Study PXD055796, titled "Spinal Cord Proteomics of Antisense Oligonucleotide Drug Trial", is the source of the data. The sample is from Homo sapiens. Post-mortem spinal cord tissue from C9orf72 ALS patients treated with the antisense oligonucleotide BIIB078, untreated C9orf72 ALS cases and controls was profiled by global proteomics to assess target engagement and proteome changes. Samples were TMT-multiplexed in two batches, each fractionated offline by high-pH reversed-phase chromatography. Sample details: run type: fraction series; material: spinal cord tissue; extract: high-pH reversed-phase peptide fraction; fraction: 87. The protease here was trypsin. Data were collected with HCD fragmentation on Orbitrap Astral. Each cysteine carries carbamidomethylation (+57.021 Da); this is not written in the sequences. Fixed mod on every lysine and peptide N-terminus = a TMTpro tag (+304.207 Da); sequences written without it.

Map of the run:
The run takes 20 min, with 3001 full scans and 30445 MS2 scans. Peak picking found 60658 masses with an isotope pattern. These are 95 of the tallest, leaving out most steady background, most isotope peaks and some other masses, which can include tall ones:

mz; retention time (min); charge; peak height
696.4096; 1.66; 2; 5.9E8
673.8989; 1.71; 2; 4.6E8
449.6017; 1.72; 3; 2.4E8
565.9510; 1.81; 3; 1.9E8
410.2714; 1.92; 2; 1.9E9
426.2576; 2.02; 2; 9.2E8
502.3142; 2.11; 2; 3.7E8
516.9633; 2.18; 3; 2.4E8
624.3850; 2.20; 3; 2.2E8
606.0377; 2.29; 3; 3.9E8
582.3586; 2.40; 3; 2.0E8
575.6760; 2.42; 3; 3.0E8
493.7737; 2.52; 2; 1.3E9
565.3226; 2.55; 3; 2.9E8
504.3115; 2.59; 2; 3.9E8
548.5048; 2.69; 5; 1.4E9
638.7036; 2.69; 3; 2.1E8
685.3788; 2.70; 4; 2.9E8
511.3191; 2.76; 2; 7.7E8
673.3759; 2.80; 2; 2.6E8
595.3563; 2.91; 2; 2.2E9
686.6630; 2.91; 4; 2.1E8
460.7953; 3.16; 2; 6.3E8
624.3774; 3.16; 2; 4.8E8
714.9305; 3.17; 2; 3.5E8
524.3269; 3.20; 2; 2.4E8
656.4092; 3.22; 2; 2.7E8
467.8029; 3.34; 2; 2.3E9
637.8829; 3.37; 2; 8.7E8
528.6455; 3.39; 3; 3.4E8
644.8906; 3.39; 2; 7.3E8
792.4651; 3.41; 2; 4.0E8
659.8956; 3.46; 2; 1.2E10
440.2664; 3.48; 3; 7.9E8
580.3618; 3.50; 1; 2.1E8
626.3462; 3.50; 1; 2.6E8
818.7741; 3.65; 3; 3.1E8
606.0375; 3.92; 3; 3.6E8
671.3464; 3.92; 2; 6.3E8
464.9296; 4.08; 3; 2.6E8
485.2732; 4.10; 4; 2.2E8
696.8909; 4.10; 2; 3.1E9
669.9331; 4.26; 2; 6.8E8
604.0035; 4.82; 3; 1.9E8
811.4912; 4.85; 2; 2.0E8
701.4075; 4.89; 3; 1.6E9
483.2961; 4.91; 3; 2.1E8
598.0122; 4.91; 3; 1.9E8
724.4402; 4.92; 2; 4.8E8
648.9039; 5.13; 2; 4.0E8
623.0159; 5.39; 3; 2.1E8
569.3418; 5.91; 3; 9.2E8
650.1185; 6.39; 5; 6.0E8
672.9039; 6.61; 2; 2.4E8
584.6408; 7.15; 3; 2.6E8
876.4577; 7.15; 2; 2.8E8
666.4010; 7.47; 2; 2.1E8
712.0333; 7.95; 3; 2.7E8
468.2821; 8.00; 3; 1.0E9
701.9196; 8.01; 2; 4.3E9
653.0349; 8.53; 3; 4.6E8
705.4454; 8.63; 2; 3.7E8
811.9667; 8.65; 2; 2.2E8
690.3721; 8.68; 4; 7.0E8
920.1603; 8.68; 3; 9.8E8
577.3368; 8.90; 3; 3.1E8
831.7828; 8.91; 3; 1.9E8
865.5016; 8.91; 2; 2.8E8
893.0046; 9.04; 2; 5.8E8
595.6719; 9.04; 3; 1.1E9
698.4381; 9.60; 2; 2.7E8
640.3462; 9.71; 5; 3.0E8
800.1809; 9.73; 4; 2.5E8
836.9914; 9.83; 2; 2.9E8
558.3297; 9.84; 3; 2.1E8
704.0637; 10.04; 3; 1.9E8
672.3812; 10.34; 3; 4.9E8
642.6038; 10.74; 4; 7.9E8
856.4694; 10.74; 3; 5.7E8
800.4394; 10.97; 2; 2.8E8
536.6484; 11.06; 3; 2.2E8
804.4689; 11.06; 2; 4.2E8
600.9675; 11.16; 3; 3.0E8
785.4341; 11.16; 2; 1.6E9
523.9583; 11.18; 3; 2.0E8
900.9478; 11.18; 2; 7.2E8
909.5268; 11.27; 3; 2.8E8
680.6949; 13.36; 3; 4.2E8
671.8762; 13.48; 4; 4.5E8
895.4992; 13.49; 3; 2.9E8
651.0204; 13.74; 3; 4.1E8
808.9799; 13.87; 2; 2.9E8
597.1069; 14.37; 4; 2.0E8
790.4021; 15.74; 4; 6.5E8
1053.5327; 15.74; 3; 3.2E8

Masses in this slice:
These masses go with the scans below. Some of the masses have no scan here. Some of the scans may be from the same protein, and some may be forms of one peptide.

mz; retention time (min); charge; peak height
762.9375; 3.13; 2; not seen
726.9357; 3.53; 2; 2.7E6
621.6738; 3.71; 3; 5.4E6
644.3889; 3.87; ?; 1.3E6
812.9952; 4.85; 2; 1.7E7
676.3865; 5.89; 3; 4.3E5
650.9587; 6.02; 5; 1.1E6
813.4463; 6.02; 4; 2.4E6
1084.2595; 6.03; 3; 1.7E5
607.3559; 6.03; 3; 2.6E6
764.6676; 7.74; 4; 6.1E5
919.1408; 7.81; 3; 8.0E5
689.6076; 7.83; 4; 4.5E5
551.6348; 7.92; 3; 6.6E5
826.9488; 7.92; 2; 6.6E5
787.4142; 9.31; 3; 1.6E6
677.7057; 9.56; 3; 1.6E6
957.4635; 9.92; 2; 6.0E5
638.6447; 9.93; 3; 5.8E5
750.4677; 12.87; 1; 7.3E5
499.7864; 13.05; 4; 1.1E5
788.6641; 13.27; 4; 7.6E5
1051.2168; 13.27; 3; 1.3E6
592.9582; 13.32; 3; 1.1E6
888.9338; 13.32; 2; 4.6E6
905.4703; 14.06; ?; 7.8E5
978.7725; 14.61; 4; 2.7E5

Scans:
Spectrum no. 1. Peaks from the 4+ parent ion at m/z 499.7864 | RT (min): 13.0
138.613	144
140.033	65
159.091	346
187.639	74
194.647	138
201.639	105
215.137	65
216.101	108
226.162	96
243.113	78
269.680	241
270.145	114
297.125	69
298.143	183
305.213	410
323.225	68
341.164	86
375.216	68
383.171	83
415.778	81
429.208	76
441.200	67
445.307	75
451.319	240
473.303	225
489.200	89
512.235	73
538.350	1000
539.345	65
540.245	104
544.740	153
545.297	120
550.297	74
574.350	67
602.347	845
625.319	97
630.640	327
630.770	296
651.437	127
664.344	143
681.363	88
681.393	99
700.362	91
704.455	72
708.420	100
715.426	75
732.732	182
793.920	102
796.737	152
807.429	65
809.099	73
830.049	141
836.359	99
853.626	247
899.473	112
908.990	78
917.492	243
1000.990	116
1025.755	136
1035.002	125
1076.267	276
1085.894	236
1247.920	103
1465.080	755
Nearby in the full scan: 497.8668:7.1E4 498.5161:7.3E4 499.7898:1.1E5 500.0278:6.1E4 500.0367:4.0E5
What each peak is: y1 (451.32), y1²⁺ (226.16), y2 (538.35), y2²⁺ (269.68), y3 (651.44), b2 (473.30), b3 (602.35), b4 (715.43), b6 (917.49), b6-H2O (899.47), a2 (445.31), a3 (574.35), imm(W) (159.09), tag ion (305.21)
Candidate peptides:
1. PAEIDSLWEISK (very high, 99%)
Source protein: NADH dehydrogenase [ubiquinone] flavoprotein 1, mitochondrial (NDUFV1, P49821)

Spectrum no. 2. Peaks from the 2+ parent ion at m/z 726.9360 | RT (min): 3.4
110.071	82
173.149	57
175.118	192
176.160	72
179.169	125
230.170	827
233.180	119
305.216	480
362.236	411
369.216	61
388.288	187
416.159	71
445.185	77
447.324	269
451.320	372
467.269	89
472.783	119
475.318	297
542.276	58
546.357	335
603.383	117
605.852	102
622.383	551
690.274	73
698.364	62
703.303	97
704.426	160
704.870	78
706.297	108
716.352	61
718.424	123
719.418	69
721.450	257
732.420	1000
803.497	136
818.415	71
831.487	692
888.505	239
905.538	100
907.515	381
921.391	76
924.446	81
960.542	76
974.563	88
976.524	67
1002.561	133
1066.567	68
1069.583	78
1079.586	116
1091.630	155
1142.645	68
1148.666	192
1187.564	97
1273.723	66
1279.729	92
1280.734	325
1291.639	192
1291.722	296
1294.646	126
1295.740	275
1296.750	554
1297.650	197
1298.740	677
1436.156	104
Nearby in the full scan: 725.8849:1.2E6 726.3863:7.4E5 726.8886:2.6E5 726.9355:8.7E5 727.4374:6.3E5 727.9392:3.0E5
What each peak is: y1 (451.32), y3 (622.38), y4 (721.45), y6 (907.52), y8 (1091.63), b1 (362.24), b2 (475.32), b3 (546.36), b4 (603.38), b5 (732.42), b6 (831.49), b7 (888.51), b8 (1002.56), y4-NH3 (704.43), y7-H2O (960.54), a2 (447.32), a6 (803.50), a8 (974.56), prec-NH3²⁺ (718.42), tag ion (305.22)
Candidate peptides:
1. GLAGEVGNK (very high, 99%)
Source protein: Collagen alpha-2(VI) chain (COL6A2, P12110)

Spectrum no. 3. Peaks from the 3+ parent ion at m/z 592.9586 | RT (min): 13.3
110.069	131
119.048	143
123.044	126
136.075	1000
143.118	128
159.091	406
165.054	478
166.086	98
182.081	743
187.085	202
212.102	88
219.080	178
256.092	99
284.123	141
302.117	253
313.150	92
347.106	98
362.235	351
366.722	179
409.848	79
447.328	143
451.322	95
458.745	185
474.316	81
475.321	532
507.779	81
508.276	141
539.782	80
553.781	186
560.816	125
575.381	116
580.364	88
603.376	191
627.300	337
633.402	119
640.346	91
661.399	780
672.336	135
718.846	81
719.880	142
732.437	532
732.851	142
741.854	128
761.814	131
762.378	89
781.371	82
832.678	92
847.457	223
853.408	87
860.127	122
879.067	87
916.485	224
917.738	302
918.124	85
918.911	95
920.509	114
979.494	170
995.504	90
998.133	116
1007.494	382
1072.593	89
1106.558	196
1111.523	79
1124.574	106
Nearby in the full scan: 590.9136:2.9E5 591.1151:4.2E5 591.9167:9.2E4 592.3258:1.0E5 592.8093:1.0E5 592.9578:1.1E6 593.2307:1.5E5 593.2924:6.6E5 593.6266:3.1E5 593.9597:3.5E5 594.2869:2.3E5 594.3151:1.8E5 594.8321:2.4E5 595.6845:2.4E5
What each peak is: y1 (182.08), b1 (362.24), b2 (475.32), b3 (661.40), b4 (732.44), b5 (847.46), b6 (1007.49), b7 (1106.56), a2 (447.33), a3 (633.40), a6 (979.49), int(M(ox)A) (219.08), imm(Y) (136.08), imm(W) (159.09)
Candidate peptides:
1. GLWADCVM(ox)ATGLY (very high, 99%)
Source protein: Claudin-11 (CLDN11, O75508)

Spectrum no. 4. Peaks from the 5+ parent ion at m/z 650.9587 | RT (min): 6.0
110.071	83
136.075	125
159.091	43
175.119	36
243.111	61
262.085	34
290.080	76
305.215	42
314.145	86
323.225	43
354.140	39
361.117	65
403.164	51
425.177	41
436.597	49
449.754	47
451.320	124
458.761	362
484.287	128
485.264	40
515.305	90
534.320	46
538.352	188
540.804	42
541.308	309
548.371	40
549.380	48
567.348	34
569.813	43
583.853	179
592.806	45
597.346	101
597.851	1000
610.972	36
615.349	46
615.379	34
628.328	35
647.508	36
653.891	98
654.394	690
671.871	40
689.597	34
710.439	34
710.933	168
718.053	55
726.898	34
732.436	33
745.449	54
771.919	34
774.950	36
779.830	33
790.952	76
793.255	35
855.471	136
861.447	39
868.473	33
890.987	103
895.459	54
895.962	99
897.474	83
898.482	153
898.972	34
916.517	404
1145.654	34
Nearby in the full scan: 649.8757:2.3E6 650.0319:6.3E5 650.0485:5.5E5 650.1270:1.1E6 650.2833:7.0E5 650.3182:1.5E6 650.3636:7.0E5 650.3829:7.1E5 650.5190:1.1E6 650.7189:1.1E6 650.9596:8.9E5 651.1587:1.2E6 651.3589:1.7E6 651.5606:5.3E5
What each peak is: y1 (451.32), y2 (538.35), y4 (732.44), y6 (916.52), y6²⁺ (458.76), y7²⁺ (515.31), y10²⁺ (671.87), y14³⁺ (610.97), b3²⁺ (484.29), b5²⁺ (541.31), b6²⁺ (597.85), b7²⁺ (654.39), b8²⁺ (710.93), b9²⁺ (790.95), b10²⁺ (855.47), b11²⁺ (890.99), y6-H2O²⁺ (449.75), y11-H2O²⁺ (726.90), int(QN) (243.11), int(CE-CO) (262.09), int(CE) (290.08), int(AQN) (314.15), int(CEA) (361.12), int(ICE) (403.16), imm(H) (110.07), tag ion (305.22)
Candidate peptides:
1. KDDGGIIICEAQNQALPSGHSK (very high, 99%)
Source protein: Cell adhesion molecule 4 (CADM4, Q8NFZ8)

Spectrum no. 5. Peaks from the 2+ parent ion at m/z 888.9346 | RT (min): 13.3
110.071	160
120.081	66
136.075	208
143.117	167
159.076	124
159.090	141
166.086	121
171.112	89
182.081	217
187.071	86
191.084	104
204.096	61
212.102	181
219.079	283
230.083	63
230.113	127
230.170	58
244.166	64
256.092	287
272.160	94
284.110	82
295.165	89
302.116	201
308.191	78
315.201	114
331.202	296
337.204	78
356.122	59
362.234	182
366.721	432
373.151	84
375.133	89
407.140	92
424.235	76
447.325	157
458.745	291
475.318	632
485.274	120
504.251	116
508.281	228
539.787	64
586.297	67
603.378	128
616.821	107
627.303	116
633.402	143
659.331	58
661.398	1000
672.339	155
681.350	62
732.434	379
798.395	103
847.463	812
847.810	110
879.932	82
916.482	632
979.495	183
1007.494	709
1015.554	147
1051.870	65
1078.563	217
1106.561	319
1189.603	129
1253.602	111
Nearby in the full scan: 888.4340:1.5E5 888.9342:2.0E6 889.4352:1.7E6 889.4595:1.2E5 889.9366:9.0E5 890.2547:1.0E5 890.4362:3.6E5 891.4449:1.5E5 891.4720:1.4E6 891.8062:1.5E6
The same neutral mass as scan 3, at another charge and at about the same time. Recurring here: scan 3's b1, b2, b3, b4, b5, b6, b7 and y1.
What each peak is: y1 (182.08), y2 (295.17), b1 (362.23), b2 (475.32), b3 (661.40), b4 (732.43), b5 (847.46), b6 (1007.49), b7 (1106.56), b8 (1253.60), b8-CH4SO (1189.60), a2 (447.33), a3 (633.40), a6 (979.50), a7 (1078.56), prec-H2O²⁺ (879.93), int(GL-CO) (143.12), int(TG) (159.08), int(GL) (171.11), int(AD) (187.07), int(M(ox)A-CO) (191.08), int(ATG-H2O) (212.10), int(M(ox)A) (219.08), int(ATG) (230.11), int(TGL) (272.16), int(WAD) (373.15), int(DCV) (375.13), int(CVM(ox)) (407.14), imm(Y) (136.08), imm(W) (159.09)
Candidate peptides:
1. GLWADCVM(ox)ATGLY (very high, 99%)
Source protein: Claudin-11 (CLDN11, O75508)

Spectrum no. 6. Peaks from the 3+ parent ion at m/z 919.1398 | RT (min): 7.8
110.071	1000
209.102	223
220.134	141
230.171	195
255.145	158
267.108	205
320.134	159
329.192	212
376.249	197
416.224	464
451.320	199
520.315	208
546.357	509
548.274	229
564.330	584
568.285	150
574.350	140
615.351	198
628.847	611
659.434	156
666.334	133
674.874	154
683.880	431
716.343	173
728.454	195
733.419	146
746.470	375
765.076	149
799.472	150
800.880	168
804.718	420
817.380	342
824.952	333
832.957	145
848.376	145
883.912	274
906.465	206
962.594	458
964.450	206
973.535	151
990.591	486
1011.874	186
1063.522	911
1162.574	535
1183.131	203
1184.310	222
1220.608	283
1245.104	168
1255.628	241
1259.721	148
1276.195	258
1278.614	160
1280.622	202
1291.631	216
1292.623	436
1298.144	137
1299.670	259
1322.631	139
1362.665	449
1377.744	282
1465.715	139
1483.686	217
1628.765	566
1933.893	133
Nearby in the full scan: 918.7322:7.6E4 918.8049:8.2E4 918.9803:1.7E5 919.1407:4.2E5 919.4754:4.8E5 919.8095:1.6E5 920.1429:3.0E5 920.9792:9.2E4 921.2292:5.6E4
What each peak is: y3 (329.19), y4 (416.22), y7 (716.34), y8 (817.38), y9 (964.45), y10 (1063.52), y11 (1162.57), y12 (1291.63), y13 (1362.67), y15 (1628.77), b1 (376.25), b3 (546.36), b4 (659.43), b5 (746.47), b7 (990.59), b8²⁺ (564.33), b9²⁺ (628.85), y2-NH3 (255.15), b5-H2O (728.45), a7 (962.59), int(HA) (209.10), int(HE) (267.11), imm(H) (110.07)
Candidate peptides:
1. ALGISPFHEHAEVVFTANDSGPR (very high, 99%)
Source protein: Transthyretin (TTR, P02766)

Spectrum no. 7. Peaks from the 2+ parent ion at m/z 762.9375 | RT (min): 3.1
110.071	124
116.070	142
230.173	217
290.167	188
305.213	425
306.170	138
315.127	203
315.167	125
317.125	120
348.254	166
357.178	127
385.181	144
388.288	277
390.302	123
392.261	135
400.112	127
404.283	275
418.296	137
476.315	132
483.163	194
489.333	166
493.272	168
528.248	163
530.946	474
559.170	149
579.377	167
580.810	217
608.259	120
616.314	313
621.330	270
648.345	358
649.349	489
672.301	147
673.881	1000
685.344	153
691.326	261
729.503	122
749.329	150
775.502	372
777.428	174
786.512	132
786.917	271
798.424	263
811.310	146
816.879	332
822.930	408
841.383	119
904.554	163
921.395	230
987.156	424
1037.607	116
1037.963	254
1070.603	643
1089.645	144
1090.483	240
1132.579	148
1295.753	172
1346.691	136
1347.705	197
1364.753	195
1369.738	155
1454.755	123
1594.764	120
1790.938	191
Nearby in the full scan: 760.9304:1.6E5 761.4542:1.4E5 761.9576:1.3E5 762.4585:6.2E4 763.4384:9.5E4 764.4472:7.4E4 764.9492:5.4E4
What each peak is: y5 (775.50), y6 (904.55), b2 (493.27), b3 (621.33), tag ion (305.21)
Candidate peptides:
1. MGQEPGVAK (high, 90%)
Source protein: Claudin-11 (CLDN11, O75508)

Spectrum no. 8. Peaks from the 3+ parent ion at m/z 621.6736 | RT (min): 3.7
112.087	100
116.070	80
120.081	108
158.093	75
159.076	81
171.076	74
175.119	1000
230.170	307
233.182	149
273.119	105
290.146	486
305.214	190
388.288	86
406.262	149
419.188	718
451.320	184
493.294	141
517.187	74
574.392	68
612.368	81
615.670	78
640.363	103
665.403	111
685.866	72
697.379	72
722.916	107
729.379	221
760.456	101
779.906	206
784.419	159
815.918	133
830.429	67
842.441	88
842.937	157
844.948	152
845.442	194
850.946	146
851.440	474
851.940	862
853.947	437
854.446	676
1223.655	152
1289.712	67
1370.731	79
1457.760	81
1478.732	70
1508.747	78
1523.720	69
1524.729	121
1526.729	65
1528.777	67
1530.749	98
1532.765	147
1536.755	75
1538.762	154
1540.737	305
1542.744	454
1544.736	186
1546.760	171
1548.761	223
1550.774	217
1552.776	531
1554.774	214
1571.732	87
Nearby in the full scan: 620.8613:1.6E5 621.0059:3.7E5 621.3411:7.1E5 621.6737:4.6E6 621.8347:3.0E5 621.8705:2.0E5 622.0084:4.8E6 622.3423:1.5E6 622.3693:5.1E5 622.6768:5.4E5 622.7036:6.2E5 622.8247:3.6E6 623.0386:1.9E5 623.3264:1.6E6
What each peak is: y1 (175.12), y2 (290.15), y3 (419.19), y8 (1223.66), y9 (1370.73), y9²⁺ (685.87), y10 (1457.76), y10²⁺ (729.38), b1 (406.26), b2 (493.29), b3 (640.36), b4 (697.38), b5 (784.42), b7²⁺ (665.40), b8²⁺ (722.92), b10²⁺ (844.95), y1-NH3 (158.09), y2-NH3 (273.12), y4-NH3 (517.19), a3 (612.37), prec-H2O³⁺ (615.67), imm(R-NH3) (112.09), imm(F) (120.08), tag ion (305.21), b10²⁺ isotope (845.44)
Candidate peptides:
1. TSFGSLKDEDR (very high, 99%)
Source protein: NADH dehydrogenase [ubiquinone] flavoprotein 1, mitochondrial (NDUFV1, P49821)

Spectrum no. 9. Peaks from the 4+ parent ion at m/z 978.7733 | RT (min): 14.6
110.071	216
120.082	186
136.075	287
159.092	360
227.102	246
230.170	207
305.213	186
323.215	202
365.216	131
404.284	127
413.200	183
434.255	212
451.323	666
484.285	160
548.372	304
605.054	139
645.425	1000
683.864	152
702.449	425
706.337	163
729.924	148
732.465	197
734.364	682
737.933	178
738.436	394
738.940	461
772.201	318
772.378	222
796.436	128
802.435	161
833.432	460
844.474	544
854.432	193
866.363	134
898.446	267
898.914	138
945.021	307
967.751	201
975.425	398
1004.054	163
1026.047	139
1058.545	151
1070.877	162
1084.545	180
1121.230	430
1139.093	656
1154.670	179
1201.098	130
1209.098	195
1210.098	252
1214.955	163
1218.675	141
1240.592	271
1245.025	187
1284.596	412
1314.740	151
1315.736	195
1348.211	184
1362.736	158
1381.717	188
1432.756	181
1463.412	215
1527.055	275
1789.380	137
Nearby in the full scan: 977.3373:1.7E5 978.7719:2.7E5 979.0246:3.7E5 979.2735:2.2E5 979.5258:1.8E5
What each peak is: y1 (451.32), y2 (548.37), y3 (645.43), y3²⁺ (323.22), y4 (702.45), b1 (434.26), b4 (734.36), b5 (833.43), b8²⁺ (738.44), b10²⁺ (844.47), b13²⁺ (1026.05), b15²⁺ (1139.09), y18-H2O²⁺ (1210.10), b8-NH3²⁺ (729.92), int(PE) (227.10), int(LGPP) (365.22), imm(F) (120.08), imm(Y) (136.08), imm(W) (159.09), tag ion (305.21), b8²⁺ isotope (738.94)
Candidate peptides:
1. EGQDVPLKPDAEYPEWLFEMNLGPPK (high, 90%)
Source protein: Large ribosomal subunit protein mL54 (MRPL54, Q6P161)

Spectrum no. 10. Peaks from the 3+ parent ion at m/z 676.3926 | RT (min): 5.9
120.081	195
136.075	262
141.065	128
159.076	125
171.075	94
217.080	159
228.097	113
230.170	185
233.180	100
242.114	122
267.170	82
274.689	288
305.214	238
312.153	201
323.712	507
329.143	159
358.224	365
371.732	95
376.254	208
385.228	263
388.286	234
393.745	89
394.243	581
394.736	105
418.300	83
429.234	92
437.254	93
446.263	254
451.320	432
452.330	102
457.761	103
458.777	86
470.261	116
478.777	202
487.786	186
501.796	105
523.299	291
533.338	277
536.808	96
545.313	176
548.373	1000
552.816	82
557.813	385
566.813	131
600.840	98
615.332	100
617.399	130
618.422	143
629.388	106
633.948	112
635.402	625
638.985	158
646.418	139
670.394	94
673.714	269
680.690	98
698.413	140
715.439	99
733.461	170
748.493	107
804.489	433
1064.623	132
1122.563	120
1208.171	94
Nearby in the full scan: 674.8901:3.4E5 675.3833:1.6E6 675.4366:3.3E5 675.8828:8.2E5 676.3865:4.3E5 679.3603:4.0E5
What each peak is: y1 (451.32), y2 (548.37), y2²⁺ (274.69), y3 (635.40), y4 (748.49), b1 (376.25), b2 (533.34), b2²⁺ (267.17), b3 (646.42), b3²⁺ (323.71), b4 (733.46), b5 (804.49), b6²⁺ (446.26), y3-H2O (617.40), b3-NH3 (629.39), b4-H2O (715.44), b4-H2O²⁺ (358.22), b5-H2O²⁺ (393.75), b5-NH3²⁺ (394.24), b6-H2O²⁺ (437.25), b7-H2O²⁺ (487.79), b8-H2O²⁺ (523.30), b9-H2O²⁺ (566.81), a3 (618.42), prec-H2O³⁺ (670.39), int(SA-H2O) (141.07), int(SA) (159.08), int(SE) (217.08), tag ion (305.21)
Candidate peptides:
1. AR(cit)LSASTASELSPK (high, 90%)
Source protein: MAP7 domain-containing protein 1 (MAP7D1, Q3KQU3)

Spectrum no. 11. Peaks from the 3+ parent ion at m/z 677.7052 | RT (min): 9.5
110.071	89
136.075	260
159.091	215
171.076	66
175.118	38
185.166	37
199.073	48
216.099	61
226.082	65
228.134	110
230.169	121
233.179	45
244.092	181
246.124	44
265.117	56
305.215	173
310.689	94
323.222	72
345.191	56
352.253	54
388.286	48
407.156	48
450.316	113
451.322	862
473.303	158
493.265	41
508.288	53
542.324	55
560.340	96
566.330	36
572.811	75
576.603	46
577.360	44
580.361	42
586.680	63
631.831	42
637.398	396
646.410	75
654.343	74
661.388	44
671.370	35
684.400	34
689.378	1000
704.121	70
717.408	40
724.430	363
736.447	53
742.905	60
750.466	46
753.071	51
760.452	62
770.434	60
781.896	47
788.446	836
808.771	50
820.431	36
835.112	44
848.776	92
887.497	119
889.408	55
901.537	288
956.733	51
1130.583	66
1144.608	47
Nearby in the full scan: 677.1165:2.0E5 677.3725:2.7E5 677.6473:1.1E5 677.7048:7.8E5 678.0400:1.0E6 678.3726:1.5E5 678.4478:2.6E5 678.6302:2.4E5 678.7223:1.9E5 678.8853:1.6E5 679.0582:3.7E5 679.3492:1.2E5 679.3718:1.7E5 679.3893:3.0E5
What each peak is: y1 (451.32), y2 (637.40), y3 (724.43), y4 (887.50), y6 (1130.58), b2 (473.30), b3 (560.34), b4 (689.38), b5 (788.45), b6 (901.54), b8 (1144.61), y2-NH3²⁺ (310.69), b3-H2O (542.32), b4-H2O (671.37), b5-H2O (770.43), a5 (760.45), int(NE-CO) (216.10), int(NE-H2O) (226.08), int(IN) (228.13), int(NE) (244.09), int(NEY) (407.16), imm(Y) (136.08), imm(W) (159.09), tag ion (305.22)
Candidate peptides:
1. PASEVINEYSWK (very high, 99%)
Source protein: Vesicle transport protein USE1 (USE1, Q9NZ43)

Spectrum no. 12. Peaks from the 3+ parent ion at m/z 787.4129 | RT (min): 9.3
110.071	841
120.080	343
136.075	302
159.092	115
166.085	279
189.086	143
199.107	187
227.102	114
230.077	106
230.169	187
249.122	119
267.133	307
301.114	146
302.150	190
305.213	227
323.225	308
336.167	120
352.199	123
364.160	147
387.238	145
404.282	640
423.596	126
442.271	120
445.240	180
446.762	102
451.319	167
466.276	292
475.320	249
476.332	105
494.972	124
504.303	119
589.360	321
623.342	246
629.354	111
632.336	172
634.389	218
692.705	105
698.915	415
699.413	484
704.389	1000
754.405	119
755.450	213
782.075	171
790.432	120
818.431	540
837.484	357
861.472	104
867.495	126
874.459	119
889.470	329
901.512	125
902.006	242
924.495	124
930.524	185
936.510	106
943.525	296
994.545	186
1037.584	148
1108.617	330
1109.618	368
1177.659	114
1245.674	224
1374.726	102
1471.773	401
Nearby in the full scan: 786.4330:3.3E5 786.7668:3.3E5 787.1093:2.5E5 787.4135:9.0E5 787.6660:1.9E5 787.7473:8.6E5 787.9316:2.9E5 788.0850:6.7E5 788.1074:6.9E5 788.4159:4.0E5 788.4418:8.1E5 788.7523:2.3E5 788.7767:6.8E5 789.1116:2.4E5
What each peak is: y1 (166.09), y2 (267.13), y8 (924.50), y9 (1037.58), y10 (1108.62), y11 (1245.67), y11²⁺ (623.34), y12 (1374.73), y13 (1471.77), b1 (404.28), b2 (475.32), b3 (589.36), b4 (704.39), b5 (818.43), b6 (889.47), y2-H2O (249.12), a6 (861.47), int(ST) (189.09), int(PE-CO) (199.11), int(PE) (227.10), int(ND) (230.08), int(AND) (301.11), int(PGF) (302.15), int(PEH) (364.16), imm(H) (110.07), imm(F) (120.08), tag ion (305.21), y10 isotope (1109.62)
Candidate peptides:
1. VANDNAPEHALRPGFLSTF (very high, 99%)
Source protein: Ragulator complex protein LAMTOR3 (LAMTOR3, Q9UHA4)

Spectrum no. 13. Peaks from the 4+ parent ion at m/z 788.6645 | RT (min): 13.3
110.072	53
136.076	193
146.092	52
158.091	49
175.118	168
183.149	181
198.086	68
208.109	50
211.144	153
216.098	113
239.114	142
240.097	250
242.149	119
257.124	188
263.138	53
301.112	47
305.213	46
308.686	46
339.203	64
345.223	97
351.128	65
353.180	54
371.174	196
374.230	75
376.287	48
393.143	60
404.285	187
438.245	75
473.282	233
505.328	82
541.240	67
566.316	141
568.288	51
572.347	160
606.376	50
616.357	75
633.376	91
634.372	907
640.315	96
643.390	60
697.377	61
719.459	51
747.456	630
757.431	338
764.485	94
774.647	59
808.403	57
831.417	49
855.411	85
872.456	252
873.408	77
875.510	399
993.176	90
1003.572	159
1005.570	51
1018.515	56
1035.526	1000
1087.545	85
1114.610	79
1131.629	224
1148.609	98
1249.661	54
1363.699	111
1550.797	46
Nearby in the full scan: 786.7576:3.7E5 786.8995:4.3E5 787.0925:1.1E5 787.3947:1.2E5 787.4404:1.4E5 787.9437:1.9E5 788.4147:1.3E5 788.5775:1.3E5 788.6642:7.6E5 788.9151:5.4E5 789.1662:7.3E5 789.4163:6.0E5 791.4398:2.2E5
What each peak is: y1 (175.12), y3 (345.22), y4 (473.28), y5 (572.35), y6 (643.39), y7 (757.43), y8 (872.46), y9 (1035.53), y10 (1148.61), y11 (1249.66), y12 (1363.70), b1 (404.29), b2 (505.33), b3 (634.37), b4 (747.46), b5 (875.51), b6 (1003.57), b7 (1131.63), y1-NH3 (158.09), b3-H2O (616.36), b7-NH3 (1114.61), a1 (376.29), a3 (606.38), a4 (719.46), int(PL-CO) (183.15), int(NT-H2O) (198.09), int(PL) (211.14), int(NT) (216.10), int(LQ) (242.15), int(QQ) (257.12), int(DNA) (301.11), int(QPL) (339.20), int(PLC) (371.17), imm(Y) (136.08), tag ion (305.21)
Candidate peptides:
1. VTELQQQPLCTSVNTIYDNAVQGLR (very high, 99%)
Source protein: Leucine-rich repeat-containing protein 59 (LRRC59, Q96AG4)

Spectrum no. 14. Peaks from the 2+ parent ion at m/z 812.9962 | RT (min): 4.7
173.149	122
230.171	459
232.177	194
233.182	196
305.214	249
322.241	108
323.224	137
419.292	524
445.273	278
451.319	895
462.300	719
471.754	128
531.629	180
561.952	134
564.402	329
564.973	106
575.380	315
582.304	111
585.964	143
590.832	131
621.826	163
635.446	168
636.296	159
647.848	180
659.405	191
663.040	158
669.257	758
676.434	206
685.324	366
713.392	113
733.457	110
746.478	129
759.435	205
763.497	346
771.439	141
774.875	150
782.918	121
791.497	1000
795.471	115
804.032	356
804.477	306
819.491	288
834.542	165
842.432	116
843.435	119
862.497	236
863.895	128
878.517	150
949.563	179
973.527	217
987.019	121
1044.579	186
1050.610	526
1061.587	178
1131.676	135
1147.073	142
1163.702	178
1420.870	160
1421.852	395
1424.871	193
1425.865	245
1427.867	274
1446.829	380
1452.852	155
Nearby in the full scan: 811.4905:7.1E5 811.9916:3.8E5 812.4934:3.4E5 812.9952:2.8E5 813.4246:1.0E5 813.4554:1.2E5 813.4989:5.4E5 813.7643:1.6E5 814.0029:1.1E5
What each peak is: y1 (451.32), y2 (564.40), y3 (635.45), y4 (763.50), y5 (878.52), y6 (949.56), y7 (1050.61), y8 (1163.70), b1 (462.30), b2 (575.38), b3 (676.43), b5 (862.50), b7 (1061.59), y4-NH3 (746.48), b3-NH3 (659.41), b6-NH3 (973.53), b7-NH3 (1044.58), prec-NH3²⁺ (804.48), tag ion (305.21)
Candidate peptides:
1. R(cit)ITADQALK (high, 90%)
Source protein: Calcium/calmodulin-dependent protein kinase type II subunit gamma (CAMK2G, Q13555)

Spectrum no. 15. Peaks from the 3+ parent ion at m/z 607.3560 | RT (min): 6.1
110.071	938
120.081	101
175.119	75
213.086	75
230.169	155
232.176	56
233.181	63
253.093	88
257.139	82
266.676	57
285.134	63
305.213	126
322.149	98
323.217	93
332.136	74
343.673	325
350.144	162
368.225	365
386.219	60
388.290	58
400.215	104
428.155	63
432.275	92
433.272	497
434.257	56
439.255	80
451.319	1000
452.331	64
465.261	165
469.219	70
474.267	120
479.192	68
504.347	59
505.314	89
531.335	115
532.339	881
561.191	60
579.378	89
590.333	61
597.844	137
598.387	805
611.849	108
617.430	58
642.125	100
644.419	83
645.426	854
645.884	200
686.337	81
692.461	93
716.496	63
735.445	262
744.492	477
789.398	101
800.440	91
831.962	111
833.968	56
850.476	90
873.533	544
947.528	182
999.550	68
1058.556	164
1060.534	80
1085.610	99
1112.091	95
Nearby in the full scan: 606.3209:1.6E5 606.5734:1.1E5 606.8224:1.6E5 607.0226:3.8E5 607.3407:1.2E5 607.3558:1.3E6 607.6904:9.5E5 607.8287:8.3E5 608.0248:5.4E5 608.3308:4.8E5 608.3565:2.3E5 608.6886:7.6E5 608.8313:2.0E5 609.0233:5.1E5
What each peak is: y1 (451.32), y2 (598.39), y3 (735.45), y3²⁺ (368.23), y4 (850.48), y5 (947.53), y5²⁺ (474.27), b1 (433.27), b2 (532.34), b3 (645.43), b4 (744.49), b5 (873.53), b7 (1085.61), y5-H2O²⁺ (465.26), y6-H2O (1058.56), a2 (504.35), a3 (617.43), a4 (716.50), int(PD) (213.09), int(DH) (253.09), int(HF-CO) (257.14), int(HF) (285.13), int(PDH) (350.14), int(LVEP) (439.26), imm(H) (110.07), imm(F) (120.08), tag ion (305.21)
Candidate peptides:
1. QVLVEPDHFK (very high, 99%)
Source protein: Galectin-3 (LGALS3, P17931)

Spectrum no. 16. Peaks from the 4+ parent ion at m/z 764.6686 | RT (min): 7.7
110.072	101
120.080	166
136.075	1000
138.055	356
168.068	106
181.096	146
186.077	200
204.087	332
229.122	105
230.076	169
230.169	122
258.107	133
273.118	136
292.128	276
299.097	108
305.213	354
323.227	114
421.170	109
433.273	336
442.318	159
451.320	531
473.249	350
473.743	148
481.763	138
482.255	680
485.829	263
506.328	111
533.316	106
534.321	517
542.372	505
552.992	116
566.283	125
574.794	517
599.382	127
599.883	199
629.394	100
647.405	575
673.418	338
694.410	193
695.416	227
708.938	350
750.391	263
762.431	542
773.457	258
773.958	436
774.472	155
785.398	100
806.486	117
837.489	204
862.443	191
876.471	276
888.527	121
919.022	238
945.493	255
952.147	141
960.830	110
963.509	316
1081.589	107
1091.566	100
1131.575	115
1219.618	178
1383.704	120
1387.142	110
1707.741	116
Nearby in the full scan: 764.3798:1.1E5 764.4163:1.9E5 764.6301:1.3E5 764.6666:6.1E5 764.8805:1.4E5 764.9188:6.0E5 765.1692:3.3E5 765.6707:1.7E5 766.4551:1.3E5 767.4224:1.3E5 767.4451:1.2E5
What each peak is: y1 (451.32), y2²⁺ (442.32), y3²⁺ (485.83), y4²⁺ (542.37), y5²⁺ (599.88), y6²⁺ (673.42), y7²⁺ (708.94), y8²⁺ (773.46), y9²⁺ (837.49), y10²⁺ (919.02), b1 (433.27), b2 (534.32), b3 (647.41), b4 (762.43), b5 (876.47), b6 (963.51), b7 (1091.57), b9 (1219.62), y14-H2O²⁺ (1081.59), b3-H2O (629.39), b6-H2O (945.49), a2 (506.33), int(DN) (230.08), int(QE) (258.11), int(SQG) (273.12), int(YQ) (292.13), int(YQE) (421.17), imm(F) (120.08), imm(Y) (136.08), tag ion (305.21), y8²⁺ isotope (773.96)
Candidate peptides:
1. QTIDNSQGAYQEAFDISKK (very high, 99%)
Source protein: 14-3-3 protein theta (YWHAQ, P27348)

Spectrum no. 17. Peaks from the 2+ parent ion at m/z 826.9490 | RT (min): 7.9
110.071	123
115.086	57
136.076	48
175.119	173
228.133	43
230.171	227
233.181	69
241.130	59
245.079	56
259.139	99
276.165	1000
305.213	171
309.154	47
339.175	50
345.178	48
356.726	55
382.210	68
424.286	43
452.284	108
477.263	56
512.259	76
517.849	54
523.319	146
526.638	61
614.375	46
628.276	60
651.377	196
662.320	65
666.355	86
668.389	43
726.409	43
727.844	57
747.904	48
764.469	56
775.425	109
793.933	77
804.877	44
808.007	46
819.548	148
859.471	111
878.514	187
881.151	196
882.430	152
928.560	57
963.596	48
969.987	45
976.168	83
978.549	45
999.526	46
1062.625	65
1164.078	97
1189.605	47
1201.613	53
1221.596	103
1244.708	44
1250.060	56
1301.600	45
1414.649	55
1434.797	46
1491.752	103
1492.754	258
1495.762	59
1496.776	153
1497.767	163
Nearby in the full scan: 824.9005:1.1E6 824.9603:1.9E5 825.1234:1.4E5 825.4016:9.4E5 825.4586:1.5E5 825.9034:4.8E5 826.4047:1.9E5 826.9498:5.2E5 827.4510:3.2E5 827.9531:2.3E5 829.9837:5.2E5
What each peak is: y1 (175.12), y2 (276.17), y6 (662.32), y11 (1201.61), b1 (452.28), b2 (523.32), b3 (651.38), b4 (764.47), b5 (878.51), b7 (1062.63), y2-NH3 (259.14), b9-H2O (1244.71), a1 (424.29), tag ion (305.21)
Candidate peptides:
1. FAQLNLAAEDTR (very high, 99%)
Source protein: Contactin-2 (CNTN2, Q02246)

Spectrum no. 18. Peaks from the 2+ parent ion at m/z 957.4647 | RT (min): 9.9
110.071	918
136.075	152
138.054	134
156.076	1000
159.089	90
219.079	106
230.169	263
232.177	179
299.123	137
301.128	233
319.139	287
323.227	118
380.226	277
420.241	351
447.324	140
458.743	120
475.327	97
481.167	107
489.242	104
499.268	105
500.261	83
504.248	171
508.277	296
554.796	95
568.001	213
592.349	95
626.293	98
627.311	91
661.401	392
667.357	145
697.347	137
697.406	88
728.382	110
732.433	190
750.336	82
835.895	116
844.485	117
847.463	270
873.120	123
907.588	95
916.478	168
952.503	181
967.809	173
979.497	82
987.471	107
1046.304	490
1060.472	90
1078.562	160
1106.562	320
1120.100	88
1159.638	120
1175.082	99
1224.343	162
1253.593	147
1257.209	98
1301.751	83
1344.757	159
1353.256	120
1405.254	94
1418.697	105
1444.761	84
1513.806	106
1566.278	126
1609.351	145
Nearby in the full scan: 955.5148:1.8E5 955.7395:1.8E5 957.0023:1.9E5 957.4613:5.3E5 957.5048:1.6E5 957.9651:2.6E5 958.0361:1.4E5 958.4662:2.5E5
Against scan 5, the neutral mass is about 137.06 Da heavier. Recurring here: scan 5's b3, b4, b5, b7 and b8. Shifted by that mass: scan 5's y1 to 319.14 (y2 here).
What each peak is: y1 (156.08), y2 (319.14), y4 (489.24), b3 (661.40), b4 (732.43), b5 (847.46), b7 (1106.56), b8 (1253.59), y2-H2O (301.13), b11-CH4SO (1418.70), a2 (447.32), a7 (1078.56), imm(H) (110.07), imm(Y) (136.08), imm(W) (159.09)
Candidate peptides:
1. GLWADCVM(ox)ATGLYH (very high, 99%)
Source protein: Claudin-11 (CLDN11, O75508)

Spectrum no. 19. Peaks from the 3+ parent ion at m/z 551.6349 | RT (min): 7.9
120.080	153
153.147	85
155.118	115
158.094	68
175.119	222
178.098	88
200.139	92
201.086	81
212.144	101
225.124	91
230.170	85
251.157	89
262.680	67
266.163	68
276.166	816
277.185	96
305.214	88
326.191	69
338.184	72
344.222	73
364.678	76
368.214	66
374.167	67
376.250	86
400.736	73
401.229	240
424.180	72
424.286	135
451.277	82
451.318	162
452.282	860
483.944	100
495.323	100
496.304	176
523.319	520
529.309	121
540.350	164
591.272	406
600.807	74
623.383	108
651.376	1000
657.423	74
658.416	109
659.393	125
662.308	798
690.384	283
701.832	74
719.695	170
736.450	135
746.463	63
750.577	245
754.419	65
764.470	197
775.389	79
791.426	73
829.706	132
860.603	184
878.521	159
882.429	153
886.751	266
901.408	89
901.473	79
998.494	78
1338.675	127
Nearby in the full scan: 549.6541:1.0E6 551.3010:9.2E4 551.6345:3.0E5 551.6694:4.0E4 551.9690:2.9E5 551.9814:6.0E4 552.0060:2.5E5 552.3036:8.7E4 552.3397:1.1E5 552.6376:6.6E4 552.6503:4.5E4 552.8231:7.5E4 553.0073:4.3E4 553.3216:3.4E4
Same neutral mass as scan 17, in a different charge state and at about the same time. Shared peaks include that scan's b1, b2, b3, b4, y1, y2 and y6.
What each peak is: y1 (175.12), y2 (276.17), y5 (591.27), y6 (662.31), y7 (775.39), b1 (452.28), b2 (523.32), b3 (651.38), b4 (764.47), y1-NH3 (158.09), y3-NH3 (374.17), a1 (424.29), a2 (495.32), a3 (623.38), int(AE) (201.09), imm(F) (120.08), tag ion (305.21)
Candidate peptides:
1. FAQLNLAAEDTR (very high, 99%)
Source protein: Contactin-2 (CNTN2, Q02246)

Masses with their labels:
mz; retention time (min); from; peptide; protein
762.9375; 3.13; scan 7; MGQEPGVAK; CLDN11
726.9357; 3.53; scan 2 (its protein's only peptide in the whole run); GLAGEVGNK; COL6A2 (rests on one peptide)
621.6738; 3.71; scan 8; TSFGSLKDEDR; NDUFV1
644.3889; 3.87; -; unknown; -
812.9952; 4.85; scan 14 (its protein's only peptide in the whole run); R(cit)ITADQALK; CAMK2G (rests on one peptide)
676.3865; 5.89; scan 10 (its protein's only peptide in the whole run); AR(cit)LSASTASELSPK; MAP7D1 (rests on one peptide)
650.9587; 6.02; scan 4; KDDGGIIICEAQNQALPSGHSK; CADM4
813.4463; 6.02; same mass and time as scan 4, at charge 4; KDDGGIIICEAQNQALPSGHSK; CADM4
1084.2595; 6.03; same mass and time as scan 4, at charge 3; KDDGGIIICEAQNQALPSGHSK; CADM4
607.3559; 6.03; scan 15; QVLVEPDHFK; LGALS3
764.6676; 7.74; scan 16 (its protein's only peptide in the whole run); QTIDNSQGAYQEAFDISKK; YWHAQ (rests on one peptide)
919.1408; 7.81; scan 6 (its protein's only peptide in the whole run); ALGISPFHEHAEVVFTANDSGPR; TTR (rests on one peptide)
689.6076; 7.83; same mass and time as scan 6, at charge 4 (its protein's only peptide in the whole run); ALGISPFHEHAEVVFTANDSGPR; TTR (rests on one peptide)
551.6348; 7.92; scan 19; FAQLNLAAEDTR; CNTN2
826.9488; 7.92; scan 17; FAQLNLAAEDTR; CNTN2
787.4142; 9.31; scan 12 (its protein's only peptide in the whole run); VANDNAPEHALRPGFLSTF; LAMTOR3 (rests on one peptide)
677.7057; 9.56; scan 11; PASEVINEYSWK; USE1
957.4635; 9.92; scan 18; GLWADCVM(ox)ATGLYH; CLDN11
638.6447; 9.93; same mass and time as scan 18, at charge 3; GLWADCVM(ox)ATGLYH; CLDN11
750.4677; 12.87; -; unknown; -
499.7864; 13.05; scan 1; PAEIDSLWEISK; NDUFV1
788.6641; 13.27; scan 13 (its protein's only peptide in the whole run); VTELQQQPLCTSVNTIYDNAVQGLR; LRRC59 (rests on one peptide)
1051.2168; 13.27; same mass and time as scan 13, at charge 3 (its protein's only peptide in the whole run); VTELQQQPLCTSVNTIYDNAVQGLR; LRRC59 (rests on one peptide)
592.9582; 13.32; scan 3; GLWADCVM(ox)ATGLY; CLDN11
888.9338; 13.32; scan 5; GLWADCVM(ox)ATGLY; CLDN11
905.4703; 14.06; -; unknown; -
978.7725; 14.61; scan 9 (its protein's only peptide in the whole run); EGQDVPLKPDAEYPEWLFEMNLGPPK; MRPL54 (rests on one peptide)

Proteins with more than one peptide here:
- Scans 1 and 8: 2 peptides of NADH dehydrogenase [ubiquinone] flavoprotein 1, mitochondrial (NDUFV1, P49821). These scans cover residues 30-40 and 406-417 of its 464 residues.
- Scans 3, 5, 7 and 18: 3 peptides of Claudin-11 (CLDN11, O75508). These scans cover residues 51-64 and 108-116 of its 207 residues.